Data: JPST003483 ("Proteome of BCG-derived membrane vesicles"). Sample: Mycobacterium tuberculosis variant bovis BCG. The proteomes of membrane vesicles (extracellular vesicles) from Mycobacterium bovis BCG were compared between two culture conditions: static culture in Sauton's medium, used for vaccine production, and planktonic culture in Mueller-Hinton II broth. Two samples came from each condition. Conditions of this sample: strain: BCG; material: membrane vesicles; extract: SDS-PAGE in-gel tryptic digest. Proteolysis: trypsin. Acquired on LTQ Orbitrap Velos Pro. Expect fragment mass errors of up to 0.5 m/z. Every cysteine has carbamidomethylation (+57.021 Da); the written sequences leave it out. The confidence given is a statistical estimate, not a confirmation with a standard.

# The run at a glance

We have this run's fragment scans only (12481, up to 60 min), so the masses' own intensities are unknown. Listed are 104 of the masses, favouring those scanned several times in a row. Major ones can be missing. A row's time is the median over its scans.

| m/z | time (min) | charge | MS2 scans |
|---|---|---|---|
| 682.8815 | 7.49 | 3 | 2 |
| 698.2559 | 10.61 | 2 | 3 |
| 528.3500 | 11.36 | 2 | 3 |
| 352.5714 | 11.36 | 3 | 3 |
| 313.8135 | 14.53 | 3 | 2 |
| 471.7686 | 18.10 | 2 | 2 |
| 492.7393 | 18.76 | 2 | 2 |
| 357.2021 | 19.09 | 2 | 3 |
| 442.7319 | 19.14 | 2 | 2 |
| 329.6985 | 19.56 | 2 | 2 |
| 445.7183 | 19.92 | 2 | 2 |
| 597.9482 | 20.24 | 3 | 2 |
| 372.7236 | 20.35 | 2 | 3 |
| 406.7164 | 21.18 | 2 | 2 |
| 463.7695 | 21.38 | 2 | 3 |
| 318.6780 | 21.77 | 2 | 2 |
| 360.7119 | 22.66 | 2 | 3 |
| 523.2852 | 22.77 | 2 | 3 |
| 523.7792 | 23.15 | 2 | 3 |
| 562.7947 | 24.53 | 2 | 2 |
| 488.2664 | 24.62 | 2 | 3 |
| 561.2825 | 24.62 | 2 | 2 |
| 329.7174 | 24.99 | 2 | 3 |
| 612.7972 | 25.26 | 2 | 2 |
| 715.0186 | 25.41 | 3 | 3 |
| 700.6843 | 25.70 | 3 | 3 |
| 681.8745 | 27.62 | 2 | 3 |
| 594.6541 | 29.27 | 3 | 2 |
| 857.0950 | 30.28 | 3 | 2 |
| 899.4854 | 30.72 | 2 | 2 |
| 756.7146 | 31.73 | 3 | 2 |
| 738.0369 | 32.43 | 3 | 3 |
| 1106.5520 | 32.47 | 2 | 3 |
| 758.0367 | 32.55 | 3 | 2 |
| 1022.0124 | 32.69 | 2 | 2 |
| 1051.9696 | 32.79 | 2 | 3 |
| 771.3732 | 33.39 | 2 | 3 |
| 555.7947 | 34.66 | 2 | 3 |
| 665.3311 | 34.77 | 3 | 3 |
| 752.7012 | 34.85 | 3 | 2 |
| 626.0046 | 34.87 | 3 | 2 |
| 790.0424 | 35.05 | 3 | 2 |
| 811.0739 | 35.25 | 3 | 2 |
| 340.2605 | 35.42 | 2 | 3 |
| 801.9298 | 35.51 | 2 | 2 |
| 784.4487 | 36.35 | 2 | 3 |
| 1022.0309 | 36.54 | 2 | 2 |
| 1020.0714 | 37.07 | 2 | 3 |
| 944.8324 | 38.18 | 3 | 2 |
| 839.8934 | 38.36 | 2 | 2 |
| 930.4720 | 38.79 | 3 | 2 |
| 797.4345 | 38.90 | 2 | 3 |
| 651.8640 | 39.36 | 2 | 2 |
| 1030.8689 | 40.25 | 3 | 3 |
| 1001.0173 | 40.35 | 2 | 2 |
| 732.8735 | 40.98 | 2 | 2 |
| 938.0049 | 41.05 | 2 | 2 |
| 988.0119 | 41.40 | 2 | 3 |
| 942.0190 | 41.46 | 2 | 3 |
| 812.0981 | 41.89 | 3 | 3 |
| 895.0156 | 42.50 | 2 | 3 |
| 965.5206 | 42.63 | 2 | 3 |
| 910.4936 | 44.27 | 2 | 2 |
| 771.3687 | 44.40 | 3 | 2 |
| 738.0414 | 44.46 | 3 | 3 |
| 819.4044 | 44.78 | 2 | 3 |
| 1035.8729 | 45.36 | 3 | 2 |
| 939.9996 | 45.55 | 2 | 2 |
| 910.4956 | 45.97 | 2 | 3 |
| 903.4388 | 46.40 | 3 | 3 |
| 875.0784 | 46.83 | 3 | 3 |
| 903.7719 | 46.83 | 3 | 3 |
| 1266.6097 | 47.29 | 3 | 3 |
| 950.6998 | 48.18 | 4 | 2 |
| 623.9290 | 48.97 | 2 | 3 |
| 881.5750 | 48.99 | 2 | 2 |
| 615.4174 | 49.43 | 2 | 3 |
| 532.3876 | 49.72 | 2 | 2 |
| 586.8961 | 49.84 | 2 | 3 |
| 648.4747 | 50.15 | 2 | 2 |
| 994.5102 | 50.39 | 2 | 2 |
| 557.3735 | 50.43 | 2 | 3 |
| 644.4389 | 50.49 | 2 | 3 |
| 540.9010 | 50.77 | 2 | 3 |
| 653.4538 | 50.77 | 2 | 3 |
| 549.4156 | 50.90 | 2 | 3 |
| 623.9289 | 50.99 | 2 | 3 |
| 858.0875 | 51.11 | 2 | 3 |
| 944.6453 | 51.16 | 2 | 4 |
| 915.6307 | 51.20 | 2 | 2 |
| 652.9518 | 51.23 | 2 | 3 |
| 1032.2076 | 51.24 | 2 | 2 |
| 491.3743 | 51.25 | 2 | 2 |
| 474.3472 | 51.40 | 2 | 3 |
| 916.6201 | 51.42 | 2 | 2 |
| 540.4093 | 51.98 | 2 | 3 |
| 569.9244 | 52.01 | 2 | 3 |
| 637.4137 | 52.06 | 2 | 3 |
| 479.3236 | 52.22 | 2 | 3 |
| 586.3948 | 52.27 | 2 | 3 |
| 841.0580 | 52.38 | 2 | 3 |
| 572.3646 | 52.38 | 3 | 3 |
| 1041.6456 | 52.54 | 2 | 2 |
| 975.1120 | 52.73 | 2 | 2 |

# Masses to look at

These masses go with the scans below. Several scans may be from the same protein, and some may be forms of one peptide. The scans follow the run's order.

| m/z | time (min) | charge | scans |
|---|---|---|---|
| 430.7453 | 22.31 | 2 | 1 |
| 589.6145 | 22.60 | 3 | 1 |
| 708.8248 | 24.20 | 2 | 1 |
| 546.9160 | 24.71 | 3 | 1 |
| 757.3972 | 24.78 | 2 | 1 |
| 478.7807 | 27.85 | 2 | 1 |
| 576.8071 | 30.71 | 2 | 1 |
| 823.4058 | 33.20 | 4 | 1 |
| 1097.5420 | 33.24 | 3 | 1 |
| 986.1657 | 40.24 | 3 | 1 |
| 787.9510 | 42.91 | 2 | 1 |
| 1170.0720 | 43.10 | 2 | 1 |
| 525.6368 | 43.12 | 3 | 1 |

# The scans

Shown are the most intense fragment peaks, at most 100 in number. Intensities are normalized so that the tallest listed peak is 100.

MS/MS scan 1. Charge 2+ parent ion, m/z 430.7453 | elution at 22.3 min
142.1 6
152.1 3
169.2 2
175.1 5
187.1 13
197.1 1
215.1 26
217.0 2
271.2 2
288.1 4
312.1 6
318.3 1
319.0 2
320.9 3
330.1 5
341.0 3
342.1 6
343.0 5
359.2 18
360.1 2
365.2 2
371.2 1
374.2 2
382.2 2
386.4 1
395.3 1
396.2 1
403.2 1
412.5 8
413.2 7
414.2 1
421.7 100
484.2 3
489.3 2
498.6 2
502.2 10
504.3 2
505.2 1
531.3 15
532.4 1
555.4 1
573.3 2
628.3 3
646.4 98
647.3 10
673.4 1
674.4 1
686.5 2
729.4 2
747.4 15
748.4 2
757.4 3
Labelled peaks:
- 175.1: y(1) +R
- 288.1: y(2) +L
- 359.2: y(3) +A
- 531.3: y(5) +TA
- 646.4: y(6) +D
- 747.4: y(7) +T
- 215.1: b(2) +LT
- 330.1: b(3) +D
- 502.2: b(5) +TA
- 573.3: b(6) +A
- 686.5: b(7) +L
- 342.1: y(3)-NH3
- 628.3: y(6)-H2O
- 312.1: b(3)-H2O
- 484.2: b(5)-H2O
- 187.1: a(2)
- 421.7: p-H2O(2+)
- 360.1: y(3) M+1
- 532.4: y(5) M+1
- 647.3: y(6) M+1
- 748.4: y(7) M+1
Plausible peptides:
1) LTDTAALR (99%)
From: Galactan 5-O-arabinofuranosyltransferase (aftA, P9WN03)

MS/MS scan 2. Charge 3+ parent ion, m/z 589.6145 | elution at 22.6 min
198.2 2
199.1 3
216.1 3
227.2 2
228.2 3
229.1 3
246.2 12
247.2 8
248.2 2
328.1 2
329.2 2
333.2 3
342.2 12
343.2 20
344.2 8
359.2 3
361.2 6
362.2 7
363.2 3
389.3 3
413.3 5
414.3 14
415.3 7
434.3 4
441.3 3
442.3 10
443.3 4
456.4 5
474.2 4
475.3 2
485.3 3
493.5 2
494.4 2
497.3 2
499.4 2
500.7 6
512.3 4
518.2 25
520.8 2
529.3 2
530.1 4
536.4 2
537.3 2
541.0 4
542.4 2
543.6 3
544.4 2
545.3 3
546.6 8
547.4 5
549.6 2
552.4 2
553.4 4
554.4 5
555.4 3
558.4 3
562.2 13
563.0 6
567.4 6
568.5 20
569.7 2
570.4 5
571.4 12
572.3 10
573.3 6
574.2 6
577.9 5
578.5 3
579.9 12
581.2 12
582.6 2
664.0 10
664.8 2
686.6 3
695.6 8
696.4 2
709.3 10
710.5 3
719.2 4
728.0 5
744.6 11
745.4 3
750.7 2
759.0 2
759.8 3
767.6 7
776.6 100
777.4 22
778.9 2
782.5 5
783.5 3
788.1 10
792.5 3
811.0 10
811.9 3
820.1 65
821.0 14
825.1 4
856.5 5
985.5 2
Labelled peaks:
- 246.2: y(2) +AR
- 333.2: y(3) +S
- 434.3: y(4) +T
- 709.3: y(7) +GAF
- 856.5: y(8) +M(+15.99)
- 985.5: y(9) +E
- 562.2: y(10)(2+) +H
- 664.0: y(12)(2+) +FG
- 776.6: y(14)(2+) +PQ
- 518.2: y(14)(3+)
- 820.1: y(15)(2+) +S
- 216.1: b(2) +KS
- 441.3: b(4) +PQ
- 811.0: y(15)-H2O(2+)
- 571.4: b(5)-NH3
- 788.1: b(15)-H2O(2+)
- 710.5: y(7) M+1
Plausible peptides:
1) KSPQFGHEM(+15.99)GAFTSAR (99%)
From: Galactan 5-O-arabinofuranosyltransferase (aftA, P9WN03)

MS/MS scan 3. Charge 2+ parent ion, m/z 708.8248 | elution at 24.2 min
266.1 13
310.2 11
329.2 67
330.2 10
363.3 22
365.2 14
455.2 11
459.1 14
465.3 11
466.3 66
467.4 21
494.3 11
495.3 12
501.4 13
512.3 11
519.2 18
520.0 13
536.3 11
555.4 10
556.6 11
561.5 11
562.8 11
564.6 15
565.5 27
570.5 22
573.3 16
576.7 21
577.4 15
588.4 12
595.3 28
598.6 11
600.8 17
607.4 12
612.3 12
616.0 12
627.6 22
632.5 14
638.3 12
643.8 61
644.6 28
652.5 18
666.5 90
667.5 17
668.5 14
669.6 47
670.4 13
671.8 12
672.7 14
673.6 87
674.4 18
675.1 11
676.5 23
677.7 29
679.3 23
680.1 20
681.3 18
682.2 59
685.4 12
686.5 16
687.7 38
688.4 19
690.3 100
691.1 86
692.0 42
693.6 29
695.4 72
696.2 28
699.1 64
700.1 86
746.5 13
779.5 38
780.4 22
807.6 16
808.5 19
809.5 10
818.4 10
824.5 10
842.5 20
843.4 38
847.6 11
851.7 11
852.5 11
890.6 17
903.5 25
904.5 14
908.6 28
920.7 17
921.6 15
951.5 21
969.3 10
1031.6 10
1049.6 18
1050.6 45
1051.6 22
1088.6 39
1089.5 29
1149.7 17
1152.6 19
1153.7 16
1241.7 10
Labelled peaks: none made
Plausible peptides: no peptide assigned

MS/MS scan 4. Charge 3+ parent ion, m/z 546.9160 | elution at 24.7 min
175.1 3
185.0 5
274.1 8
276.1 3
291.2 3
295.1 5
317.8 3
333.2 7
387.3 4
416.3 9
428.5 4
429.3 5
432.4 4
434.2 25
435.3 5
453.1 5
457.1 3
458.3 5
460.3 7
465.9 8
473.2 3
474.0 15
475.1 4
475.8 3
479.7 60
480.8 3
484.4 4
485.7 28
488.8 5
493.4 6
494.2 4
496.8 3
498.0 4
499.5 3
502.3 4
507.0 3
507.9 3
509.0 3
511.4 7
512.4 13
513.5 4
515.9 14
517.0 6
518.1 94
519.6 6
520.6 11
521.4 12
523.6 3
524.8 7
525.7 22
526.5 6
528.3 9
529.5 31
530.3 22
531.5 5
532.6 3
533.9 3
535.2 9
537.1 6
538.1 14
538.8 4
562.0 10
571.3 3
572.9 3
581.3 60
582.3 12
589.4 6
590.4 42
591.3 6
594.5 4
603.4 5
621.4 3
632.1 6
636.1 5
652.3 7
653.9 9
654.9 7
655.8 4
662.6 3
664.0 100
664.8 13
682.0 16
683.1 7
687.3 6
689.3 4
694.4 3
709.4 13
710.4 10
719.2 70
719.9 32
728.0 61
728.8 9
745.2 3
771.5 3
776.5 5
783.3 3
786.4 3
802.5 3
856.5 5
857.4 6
Compared with scan 2, this peptide measures about 128.10 Da lighter. Shared peaks include scan 2's y(3), y(4), y(7), y(8), y(10)(2+), y(12)(2+) and y(14)(3+).
Labelled peaks:
- 175.1: y(1) +R
- 333.2: y(3) +SA
- 434.2: y(4) +T
- 581.3: y(5) +F
- 652.3: y(6) +A
- 709.4: y(7) +G
- 856.5: y(8) +M(+15.99)
- 562.0: y(10)(2+) +HE
- 590.4: y(11)(2+) +G
- 664.0: y(12)(2+) +F
- 728.0: y(13)(2+) +Q
- 518.1: y(14)(3+) +P
- 185.0: b(2) +SP
- 460.3: b(4) +QF
- 783.3: b(7) +GHE
- 465.9: b(8)(2+) +M(+15.99)
- 529.5: b(10)(2+) +GA
- 653.9: b(12)(2+) +FT
- 416.3: y(4)-H2O
- 435.3: y(4) M+1
- 582.3: y(5) M+1
Plausible peptides:
1) SPQFGHEM(+15.99)GAFTSAR (99%)
From: Galactan 5-O-arabinofuranosyltransferase (aftA, P9WN03)

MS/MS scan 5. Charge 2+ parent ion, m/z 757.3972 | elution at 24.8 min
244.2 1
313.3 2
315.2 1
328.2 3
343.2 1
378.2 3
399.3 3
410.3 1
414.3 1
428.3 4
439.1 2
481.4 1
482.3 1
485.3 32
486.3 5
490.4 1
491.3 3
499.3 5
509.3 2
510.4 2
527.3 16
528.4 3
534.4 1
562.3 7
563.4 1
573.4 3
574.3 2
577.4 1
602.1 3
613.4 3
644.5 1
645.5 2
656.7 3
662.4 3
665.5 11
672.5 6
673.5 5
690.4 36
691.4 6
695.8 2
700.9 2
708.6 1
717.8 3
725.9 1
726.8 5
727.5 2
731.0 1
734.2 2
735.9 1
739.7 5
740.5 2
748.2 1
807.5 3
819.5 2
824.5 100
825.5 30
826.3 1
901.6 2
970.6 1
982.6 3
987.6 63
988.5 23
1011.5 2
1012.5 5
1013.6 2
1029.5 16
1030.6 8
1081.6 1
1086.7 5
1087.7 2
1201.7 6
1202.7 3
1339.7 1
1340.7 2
Labelled peaks:
- 485.3: y(4)
- 613.4: y(5) +Q
- 824.5: y(7) +PN
- 987.6: y(8) +Y
- 1086.7: y(9) +V
- 1201.7: y(10) +D
- 665.5: y(11)(2+) +Q
- 313.3: b(3) +LAQ
- 428.3: b(4) +D
- 527.3: b(5) +V
- 690.4: b(6) +Y
- 1029.5: b(9) +PNQ
- 1339.7: b(12) +PNV
- 807.5: y(7)-NH3
- 509.3: b(5)-H2O
- 672.5: b(6)-H2O
- 1012.5: b(9)-NH3
- 499.3: a(5)
- 662.4: a(6)
- 486.3: y(4) M+1
- 528.4: b(5) M+1
- 691.4: b(6) M+1
- 825.5: y(7) M+1
- 988.5: y(8) M+1
- 1013.6: b(9)-NH3 M+1
- 1030.6: b(9) M+1
- 1087.7: y(9) M+1
- 1202.7: y(10) M+1
Plausible peptides:
1) LAQDVYPNQPNVR (99%)
From: Galactan 5-O-arabinofuranosyltransferase (aftA, P9WN03)

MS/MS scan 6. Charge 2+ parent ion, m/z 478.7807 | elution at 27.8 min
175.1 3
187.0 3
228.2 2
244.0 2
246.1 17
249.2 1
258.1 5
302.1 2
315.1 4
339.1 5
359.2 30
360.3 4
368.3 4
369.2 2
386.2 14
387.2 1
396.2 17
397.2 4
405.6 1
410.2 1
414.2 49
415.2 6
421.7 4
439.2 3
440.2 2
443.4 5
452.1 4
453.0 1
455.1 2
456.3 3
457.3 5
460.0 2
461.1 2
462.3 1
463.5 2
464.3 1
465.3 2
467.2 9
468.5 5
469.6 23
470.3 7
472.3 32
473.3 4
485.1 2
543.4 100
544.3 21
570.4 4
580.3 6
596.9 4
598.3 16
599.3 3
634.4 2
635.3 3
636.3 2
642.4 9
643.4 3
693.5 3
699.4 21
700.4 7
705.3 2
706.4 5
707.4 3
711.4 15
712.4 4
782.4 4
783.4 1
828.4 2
Labelled peaks: none made
Plausible peptides: unassigned

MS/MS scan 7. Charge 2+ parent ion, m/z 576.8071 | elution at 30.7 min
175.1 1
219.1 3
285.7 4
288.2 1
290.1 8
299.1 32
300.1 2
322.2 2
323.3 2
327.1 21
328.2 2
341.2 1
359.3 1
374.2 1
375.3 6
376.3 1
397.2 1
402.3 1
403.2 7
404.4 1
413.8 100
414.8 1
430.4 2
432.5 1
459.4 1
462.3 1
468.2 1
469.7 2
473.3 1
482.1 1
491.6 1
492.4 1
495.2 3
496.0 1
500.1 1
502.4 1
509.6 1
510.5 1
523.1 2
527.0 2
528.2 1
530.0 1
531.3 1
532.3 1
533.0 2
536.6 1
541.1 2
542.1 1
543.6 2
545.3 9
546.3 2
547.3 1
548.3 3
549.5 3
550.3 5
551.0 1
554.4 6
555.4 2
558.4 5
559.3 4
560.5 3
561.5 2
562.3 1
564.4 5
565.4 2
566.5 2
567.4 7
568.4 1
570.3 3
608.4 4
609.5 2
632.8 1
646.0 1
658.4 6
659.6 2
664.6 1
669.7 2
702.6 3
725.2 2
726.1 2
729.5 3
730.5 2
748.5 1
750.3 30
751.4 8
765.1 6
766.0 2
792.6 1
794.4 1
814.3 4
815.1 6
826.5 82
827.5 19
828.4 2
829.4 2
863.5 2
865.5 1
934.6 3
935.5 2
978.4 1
Labelled peaks:
- 545.3: y(5)
- 658.4: y(6) +I
- 729.5: y(7) +A
- 826.5: y(8) +P
- 413.8: y(8)(2+)
- 327.1: b(2) +YY
- 495.2: b(4) +PA
- 608.4: b(5) +I
- 299.1: a(2)
- 496.0: b(4) M+1
- 546.3: y(5) M+1
- 609.5: b(5) M+1
- 659.6: y(6) M+1
- 827.5: y(8) M+1
Plausible peptides:
1) YYPAIDAAIR (99%)
From: Galactan 5-O-arabinofuranosyltransferase (aftA, P9WN03)

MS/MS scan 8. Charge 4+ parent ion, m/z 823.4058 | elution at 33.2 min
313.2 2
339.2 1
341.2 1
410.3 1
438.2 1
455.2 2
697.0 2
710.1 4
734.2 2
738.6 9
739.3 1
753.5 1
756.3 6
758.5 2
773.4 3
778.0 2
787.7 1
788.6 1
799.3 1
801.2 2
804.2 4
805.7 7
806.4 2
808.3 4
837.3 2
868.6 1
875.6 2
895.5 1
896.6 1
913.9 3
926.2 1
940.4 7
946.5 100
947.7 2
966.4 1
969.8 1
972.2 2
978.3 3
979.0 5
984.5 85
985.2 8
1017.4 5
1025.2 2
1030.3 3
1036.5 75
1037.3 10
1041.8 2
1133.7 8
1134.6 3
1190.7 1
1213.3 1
Labelled peaks:
- 697.0: y(14)(2+)
- 804.2: y(16)(2+) +TL
- 1133.7: y(23)(2+)
- 756.3: y(23)(3+)
- 837.3: y(25)(3+) +DK
- 875.6: y(26)(3+) +D
- 913.9: y(27)(3+) +D
- 946.5: y(28)(3+) +P
- 984.5: y(29)(3+) +N
- 1017.4: y(30)(3+) +V
- 1036.5: y(31)(3+) +G
- 985.2: b(20)(2+)
- 313.2: a(4)
Plausible peptides:
1) ALGVNPDDDKPSGSSDETLAELIAHSSTAPAPK (99%)
From: Long-chain-fatty-acid--CoA ligase FadD13 (fadD2, P95227)

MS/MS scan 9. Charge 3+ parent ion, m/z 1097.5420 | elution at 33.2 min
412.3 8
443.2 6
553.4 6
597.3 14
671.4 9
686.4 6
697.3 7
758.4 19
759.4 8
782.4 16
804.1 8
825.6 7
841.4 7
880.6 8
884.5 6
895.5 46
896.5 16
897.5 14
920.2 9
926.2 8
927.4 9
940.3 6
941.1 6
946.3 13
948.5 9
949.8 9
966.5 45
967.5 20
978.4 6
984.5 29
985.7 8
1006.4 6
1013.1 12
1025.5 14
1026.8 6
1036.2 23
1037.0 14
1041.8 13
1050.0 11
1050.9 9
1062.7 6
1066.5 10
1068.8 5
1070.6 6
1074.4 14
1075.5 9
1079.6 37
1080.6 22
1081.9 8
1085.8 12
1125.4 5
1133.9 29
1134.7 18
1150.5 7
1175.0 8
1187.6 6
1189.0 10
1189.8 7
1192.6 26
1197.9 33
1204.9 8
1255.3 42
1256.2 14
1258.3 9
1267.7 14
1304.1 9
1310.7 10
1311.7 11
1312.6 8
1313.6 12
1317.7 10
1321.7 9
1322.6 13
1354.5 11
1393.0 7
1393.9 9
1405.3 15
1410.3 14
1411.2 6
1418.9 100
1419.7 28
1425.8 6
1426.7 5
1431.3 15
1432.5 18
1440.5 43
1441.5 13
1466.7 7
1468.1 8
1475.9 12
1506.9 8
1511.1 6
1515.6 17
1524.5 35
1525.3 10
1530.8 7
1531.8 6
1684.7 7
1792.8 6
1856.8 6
The same neutral mass as scan 8, in a different charge state and at about the same time. Shared peaks include scan 8's y(16)(2+), y(23)(2+), y(28)(3+), y(29)(3+) and y(31)(3+).
Labelled peaks:
- 412.3: y(4)
- 671.4: y(7) +STA
- 758.4: y(8) +S
- 895.5: y(9) +H
- 966.5: y(10) +A
- 1079.6: y(11) +I
- 1192.6: y(12) +L
- 1321.7: y(13) +E
- 804.1: y(16)(2+) +TLA
- 926.2: y(18)(2+) +DE
- 1013.1: y(20)(2+) +SS
- 1041.8: y(21)(2+) +G
- 1133.9: y(23)(2+) +PS
- 1197.9: y(24)(2+) +K
- 1255.3: y(25)(2+) +D
- 1418.9: y(28)(2+) +PDD
- 946.3: y(28)(3+)
- 1475.9: y(29)(2+) +N
- 984.5: y(29)(3+)
- 1036.2: y(31)(3+) +GV
- 782.4: b(8)
- 1025.5: b(10) +DK
- 1684.7: b(17)
- 949.8: b(19)(2+) +TL
- 1050.0: b(21)(2+) +AE
- 1310.7: b(26)(2+)
- 1354.5: b(27)(2+) +S
- 1440.5: b(29)(2+) +TA
- 1524.5: b(31)(2+) +PA
- 948.5: y(10)-H2O
- 1466.7: y(29)-H2O(2+)
- 884.5: b(18)-H2O(2+)
- 1431.3: b(29)-H2O(2+)
- 759.4: y(8) M+1
- 896.5: y(9) M+1
- 967.5: y(10) M+1
- 1080.6: y(11) M+1
Plausible peptides:
1) ALGVNPDDDKPSGSSDETLAELIAHSSTAPAPK (99%)
From: Long-chain-fatty-acid--CoA ligase FadD13 (fadD2, P95227)

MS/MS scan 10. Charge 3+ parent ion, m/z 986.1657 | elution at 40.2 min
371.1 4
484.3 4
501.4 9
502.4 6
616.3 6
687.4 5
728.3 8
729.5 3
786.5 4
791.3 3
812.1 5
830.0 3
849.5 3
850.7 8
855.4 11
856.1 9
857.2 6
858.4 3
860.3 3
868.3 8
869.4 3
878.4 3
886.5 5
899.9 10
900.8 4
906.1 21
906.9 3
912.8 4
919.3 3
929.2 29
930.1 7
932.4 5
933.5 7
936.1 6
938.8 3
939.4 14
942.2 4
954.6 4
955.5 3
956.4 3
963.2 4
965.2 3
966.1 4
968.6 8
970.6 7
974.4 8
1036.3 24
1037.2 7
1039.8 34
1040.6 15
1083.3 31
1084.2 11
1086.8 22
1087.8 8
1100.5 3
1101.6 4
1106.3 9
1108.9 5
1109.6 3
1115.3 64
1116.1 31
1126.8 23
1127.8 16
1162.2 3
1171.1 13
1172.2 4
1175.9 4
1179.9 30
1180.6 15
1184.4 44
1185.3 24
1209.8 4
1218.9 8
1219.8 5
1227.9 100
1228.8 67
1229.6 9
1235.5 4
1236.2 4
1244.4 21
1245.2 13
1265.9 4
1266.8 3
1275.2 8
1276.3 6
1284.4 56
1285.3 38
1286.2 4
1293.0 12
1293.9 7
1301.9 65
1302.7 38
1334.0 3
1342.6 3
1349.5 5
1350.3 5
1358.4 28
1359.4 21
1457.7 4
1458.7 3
Labelled peaks:
- 501.4: y(5)
- 616.3: y(6) +N(+0.98)
- 687.4: y(7) +A
- 786.5: y(8) +V
- 812.1: y(16)(2+)
- 855.4: y(17)(2+) +S
- 929.2: y(18)(2+) +F
- 1036.3: y(20)(2+) +LT
- 1086.8: y(21)(2+) +T
- 1115.3: y(22)(2+) +G
- 1179.9: y(23)(2+) +E
- 1244.4: y(24)(2+) +E
- 1301.9: y(25)(2+) +D
- 1358.4: y(26)(2+) +I
- 906.1: y(26)(3+)
- 728.3: b(7)
- 886.5: b(9) +GT
- 1100.5: b(11) +LT
- 484.3: y(5)-NH3
- 1106.3: y(22)-H2O(2+)
- 1126.8: b(22)-H2O(2+)
- 729.5: b(7) M+1
Plausible peptides:
1) AAVIDEEGTLTFSELDEAAHAVAN(+0.98)GLLAK (90%)
From: Long-chain-fatty-acid--CoA ligase FadD13 (fadD2, P95227)

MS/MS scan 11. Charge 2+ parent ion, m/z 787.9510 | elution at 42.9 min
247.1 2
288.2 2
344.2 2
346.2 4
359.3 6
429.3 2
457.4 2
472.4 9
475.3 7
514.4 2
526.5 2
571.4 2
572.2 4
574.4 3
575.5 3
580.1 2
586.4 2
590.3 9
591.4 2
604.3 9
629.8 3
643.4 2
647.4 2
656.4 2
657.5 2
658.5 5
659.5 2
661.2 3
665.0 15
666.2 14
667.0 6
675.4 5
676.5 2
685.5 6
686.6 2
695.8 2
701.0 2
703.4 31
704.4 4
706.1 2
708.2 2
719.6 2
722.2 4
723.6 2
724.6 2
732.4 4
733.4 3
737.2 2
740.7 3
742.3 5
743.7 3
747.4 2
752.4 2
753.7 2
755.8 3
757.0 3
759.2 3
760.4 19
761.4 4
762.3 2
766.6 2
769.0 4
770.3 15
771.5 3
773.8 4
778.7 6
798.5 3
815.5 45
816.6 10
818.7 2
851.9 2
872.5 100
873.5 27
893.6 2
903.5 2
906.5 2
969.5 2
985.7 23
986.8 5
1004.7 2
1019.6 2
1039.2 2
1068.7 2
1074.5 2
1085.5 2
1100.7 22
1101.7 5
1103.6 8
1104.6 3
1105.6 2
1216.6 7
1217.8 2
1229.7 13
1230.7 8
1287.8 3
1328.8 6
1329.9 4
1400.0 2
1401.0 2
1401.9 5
Labelled peaks:
- 288.2: y(2) +IR
- 359.3: y(3) +A
- 472.4: y(4) +L
- 571.4: y(5) +V
- 815.5: y(7) +PF
- 872.5: y(8) +G
- 985.7: y(9) +I
- 1100.7: y(10) +D
- 1229.7: y(11) +E
- 1328.8: y(12) +V
- 665.0: y(12)(2+)
- 346.2: b(3) +FVV
- 475.3: b(4) +E
- 590.3: b(5) +D
- 703.4: b(6) +I
- 760.4: b(7) +G
- 1004.7: b(9) +PF
- 1103.6: b(10) +V
- 1287.8: b(12) +LA
- 798.5: y(7)-NH3
- 572.2: b(5)-H2O
- 685.5: b(6)-H2O
- 675.4: a(6)
- 732.4: a(7)
- 591.4: b(5) M+1
- 686.6: b(6)-H2O M+1
- 704.4: b(6) M+1
- 761.4: b(7) M+1
- 816.6: y(7) M+1
- 873.5: y(8) M+1
- 986.8: y(9) M+1
- 1101.7: y(10) M+1
- 1104.6: b(10) M+1
- 1230.7: y(11) M+1
- 1329.9: y(12) M+1
Plausible peptides:
1) FVVEDIGPFVLAIR (99%)
From: Galactan 5-O-arabinofuranosyltransferase (aftA, P9WN03)

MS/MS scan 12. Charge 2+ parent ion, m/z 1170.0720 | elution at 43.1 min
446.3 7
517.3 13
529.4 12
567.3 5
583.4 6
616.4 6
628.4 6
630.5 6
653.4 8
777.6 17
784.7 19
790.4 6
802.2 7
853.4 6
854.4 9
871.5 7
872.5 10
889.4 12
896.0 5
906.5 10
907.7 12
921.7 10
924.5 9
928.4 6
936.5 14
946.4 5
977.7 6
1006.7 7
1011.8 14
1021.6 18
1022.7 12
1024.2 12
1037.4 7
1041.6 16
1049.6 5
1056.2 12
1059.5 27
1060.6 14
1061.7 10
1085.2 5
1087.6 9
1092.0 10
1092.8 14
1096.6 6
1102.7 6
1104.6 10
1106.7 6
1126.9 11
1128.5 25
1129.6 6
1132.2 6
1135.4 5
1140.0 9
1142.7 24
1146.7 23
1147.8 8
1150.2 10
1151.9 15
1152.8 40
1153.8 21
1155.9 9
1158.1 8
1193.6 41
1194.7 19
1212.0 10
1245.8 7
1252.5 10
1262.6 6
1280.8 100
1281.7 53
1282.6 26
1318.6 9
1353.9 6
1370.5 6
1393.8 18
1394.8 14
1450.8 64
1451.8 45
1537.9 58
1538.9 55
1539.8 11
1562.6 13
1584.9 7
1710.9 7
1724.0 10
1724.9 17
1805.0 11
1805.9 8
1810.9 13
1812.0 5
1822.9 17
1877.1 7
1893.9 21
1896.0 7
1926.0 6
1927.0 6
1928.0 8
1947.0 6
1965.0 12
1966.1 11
Labelled peaks:
- 446.3: y(4)
- 517.3: y(5) +A
- 630.5: y(6) +I
- 777.6: y(7) +F
- 906.5: y(8) +E
- 1021.6: y(9) +D
- 1092.8: y(10) +A
- 1193.6: y(11) +T
- 1280.8: y(12) +S
- 1393.8: y(13) +L
- 1450.8: y(14) +G
- 1537.9: y(15) +S
- 1724.0: y(16) +W
- 1810.9: y(17) +S
- 1926.0: y(18) +D
- 529.4: b(5)
- 616.4: b(6) +S
- 889.4: b(8) +WS
- 946.4: b(9) +G
- 1059.5: b(10) +L
- 1146.7: b(11) +S
- 1318.6: b(13) +TA
- 1562.6: b(15) +DE
- 1822.9: b(17) +FI
- 1893.9: b(18) +A
- 1965.0: b(19) +A
- 1262.6: y(12)-H2O
- 871.5: b(8)-H2O
- 872.5: b(8)-NH3
- 928.4: b(9)-H2O
- 1041.6: b(10)-H2O
- 1128.5: b(11)-H2O
- 1805.0: b(17)-H2O
- 1877.1: b(18)-NH3
- 1947.0: b(19)-H2O
- 1022.7: y(9) M+1
- 1060.6: b(10) M+1
- 1147.8: b(11) M+1
- 1194.7: y(11) M+1
- 1281.7: y(12) M+1
- 1394.8: y(13) M+1
- 1451.8: y(14) M+1
- 1538.9: y(15) M+1
- 1812.0: y(17) M+1
- 1927.0: y(18) M+1
- 1966.1: b(19) M+1
Plausible peptides:
1) ATQIDSWSGLSTADEFIAALDK (99%)
From: Galactan 5-O-arabinofuranosyltransferase (aftA, P9WN03)

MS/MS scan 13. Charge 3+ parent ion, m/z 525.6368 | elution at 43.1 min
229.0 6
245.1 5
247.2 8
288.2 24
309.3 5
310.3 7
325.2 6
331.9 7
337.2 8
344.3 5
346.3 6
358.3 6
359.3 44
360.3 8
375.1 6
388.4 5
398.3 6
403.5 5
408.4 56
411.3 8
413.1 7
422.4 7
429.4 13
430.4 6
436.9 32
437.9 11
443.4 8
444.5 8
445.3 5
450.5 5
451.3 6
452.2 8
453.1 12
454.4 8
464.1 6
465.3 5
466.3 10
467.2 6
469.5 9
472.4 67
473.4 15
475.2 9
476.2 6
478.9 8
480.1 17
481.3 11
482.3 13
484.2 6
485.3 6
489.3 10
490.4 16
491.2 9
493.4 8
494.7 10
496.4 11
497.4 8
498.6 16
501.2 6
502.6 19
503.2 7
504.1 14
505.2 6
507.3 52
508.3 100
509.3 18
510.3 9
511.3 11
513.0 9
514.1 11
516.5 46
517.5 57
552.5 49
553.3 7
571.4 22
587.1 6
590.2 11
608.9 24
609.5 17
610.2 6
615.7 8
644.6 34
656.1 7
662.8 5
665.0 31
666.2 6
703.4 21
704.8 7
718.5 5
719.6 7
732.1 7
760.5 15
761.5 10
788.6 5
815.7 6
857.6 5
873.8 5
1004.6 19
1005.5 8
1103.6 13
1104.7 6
Same neutral mass as scan 11, at another charge and at about the same time. Recurring here: that scan's b(9), b(10), y(2), y(3), y(4), y(5), y(7) and y(12)(2+).
Labelled peaks:
- 288.2: y(2) +IR
- 359.3: y(3) +A
- 472.4: y(4) +L
- 571.4: y(5) +V
- 718.5: y(6) +F
- 815.7: y(7) +P
- 408.4: y(7)(2+)
- 436.9: y(8)(2+) +G
- 493.4: y(9)(2+) +I
- 615.7: y(11)(2+) +ED
- 665.0: y(12)(2+) +V
- 247.2: b(2) +FV
- 346.3: b(3) +V
- 475.2: b(4) +E
- 703.4: b(6) +DI
- 760.5: b(7) +G
- 857.6: b(8) +P
- 429.4: b(8)(2+)
- 1004.6: b(9) +F
- 1103.6: b(10) +V
- 552.5: b(10)(2+)
- 608.9: b(11)(2+) +L
- 644.6: b(12)(2+) +A
- 360.3: y(3) M+1
- 473.4: y(4) M+1
- 1005.5: b(9) M+1
- 1104.7: b(10) M+1
Plausible peptides:
1) FVVEDIGPFVLAIR (99%)
From: Galactan 5-O-arabinofuranosyltransferase (aftA, P9WN03)

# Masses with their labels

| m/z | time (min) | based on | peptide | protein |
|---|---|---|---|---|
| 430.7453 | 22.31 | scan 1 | LTDTAALR | aftA |
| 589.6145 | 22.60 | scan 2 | KSPQFGHEM(+15.99)GAFTSAR | aftA |
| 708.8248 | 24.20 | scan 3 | no label | - |
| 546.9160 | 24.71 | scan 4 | SPQFGHEM(+15.99)GAFTSAR | aftA |
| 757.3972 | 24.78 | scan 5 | LAQDVYPNQPNVR | aftA |
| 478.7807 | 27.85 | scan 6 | no label | - |
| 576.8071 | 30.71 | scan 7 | YYPAIDAAIR | aftA |
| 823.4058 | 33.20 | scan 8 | ALGVNPDDDKPSGSSDETLAELIAHSSTAPAPK | fadD2 |
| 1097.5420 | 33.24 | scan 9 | ALGVNPDDDKPSGSSDETLAELIAHSSTAPAPK | fadD2 |
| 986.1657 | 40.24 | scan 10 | AAVIDEEGTLTFSELDEAAHAVAN(+0.98)GLLAK | fadD2 |
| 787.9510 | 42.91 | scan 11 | FVVEDIGPFVLAIR | aftA |
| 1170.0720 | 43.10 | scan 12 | ATQIDSWSGLSTADEFIAALDK | aftA |
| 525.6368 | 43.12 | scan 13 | FVVEDIGPFVLAIR | aftA |

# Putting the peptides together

- Scans 1, 2, 4, 5, 7, 11, 12 and 13: 7 peptides of Galactan 5-O-arabinofuranosyltransferase (aftA, P9WN03). These scans cover residues 6-21, 139-146, 497-506, 552-573, 596-608 and 624-637 of its 643 residues.
- Scans 8, 9 and 10: 2 peptides of Long-chain-fatty-acid--CoA ligase FadD13 (fadD2, P95227). These scans cover residues 78-106 and 184-216 of its 560 residues.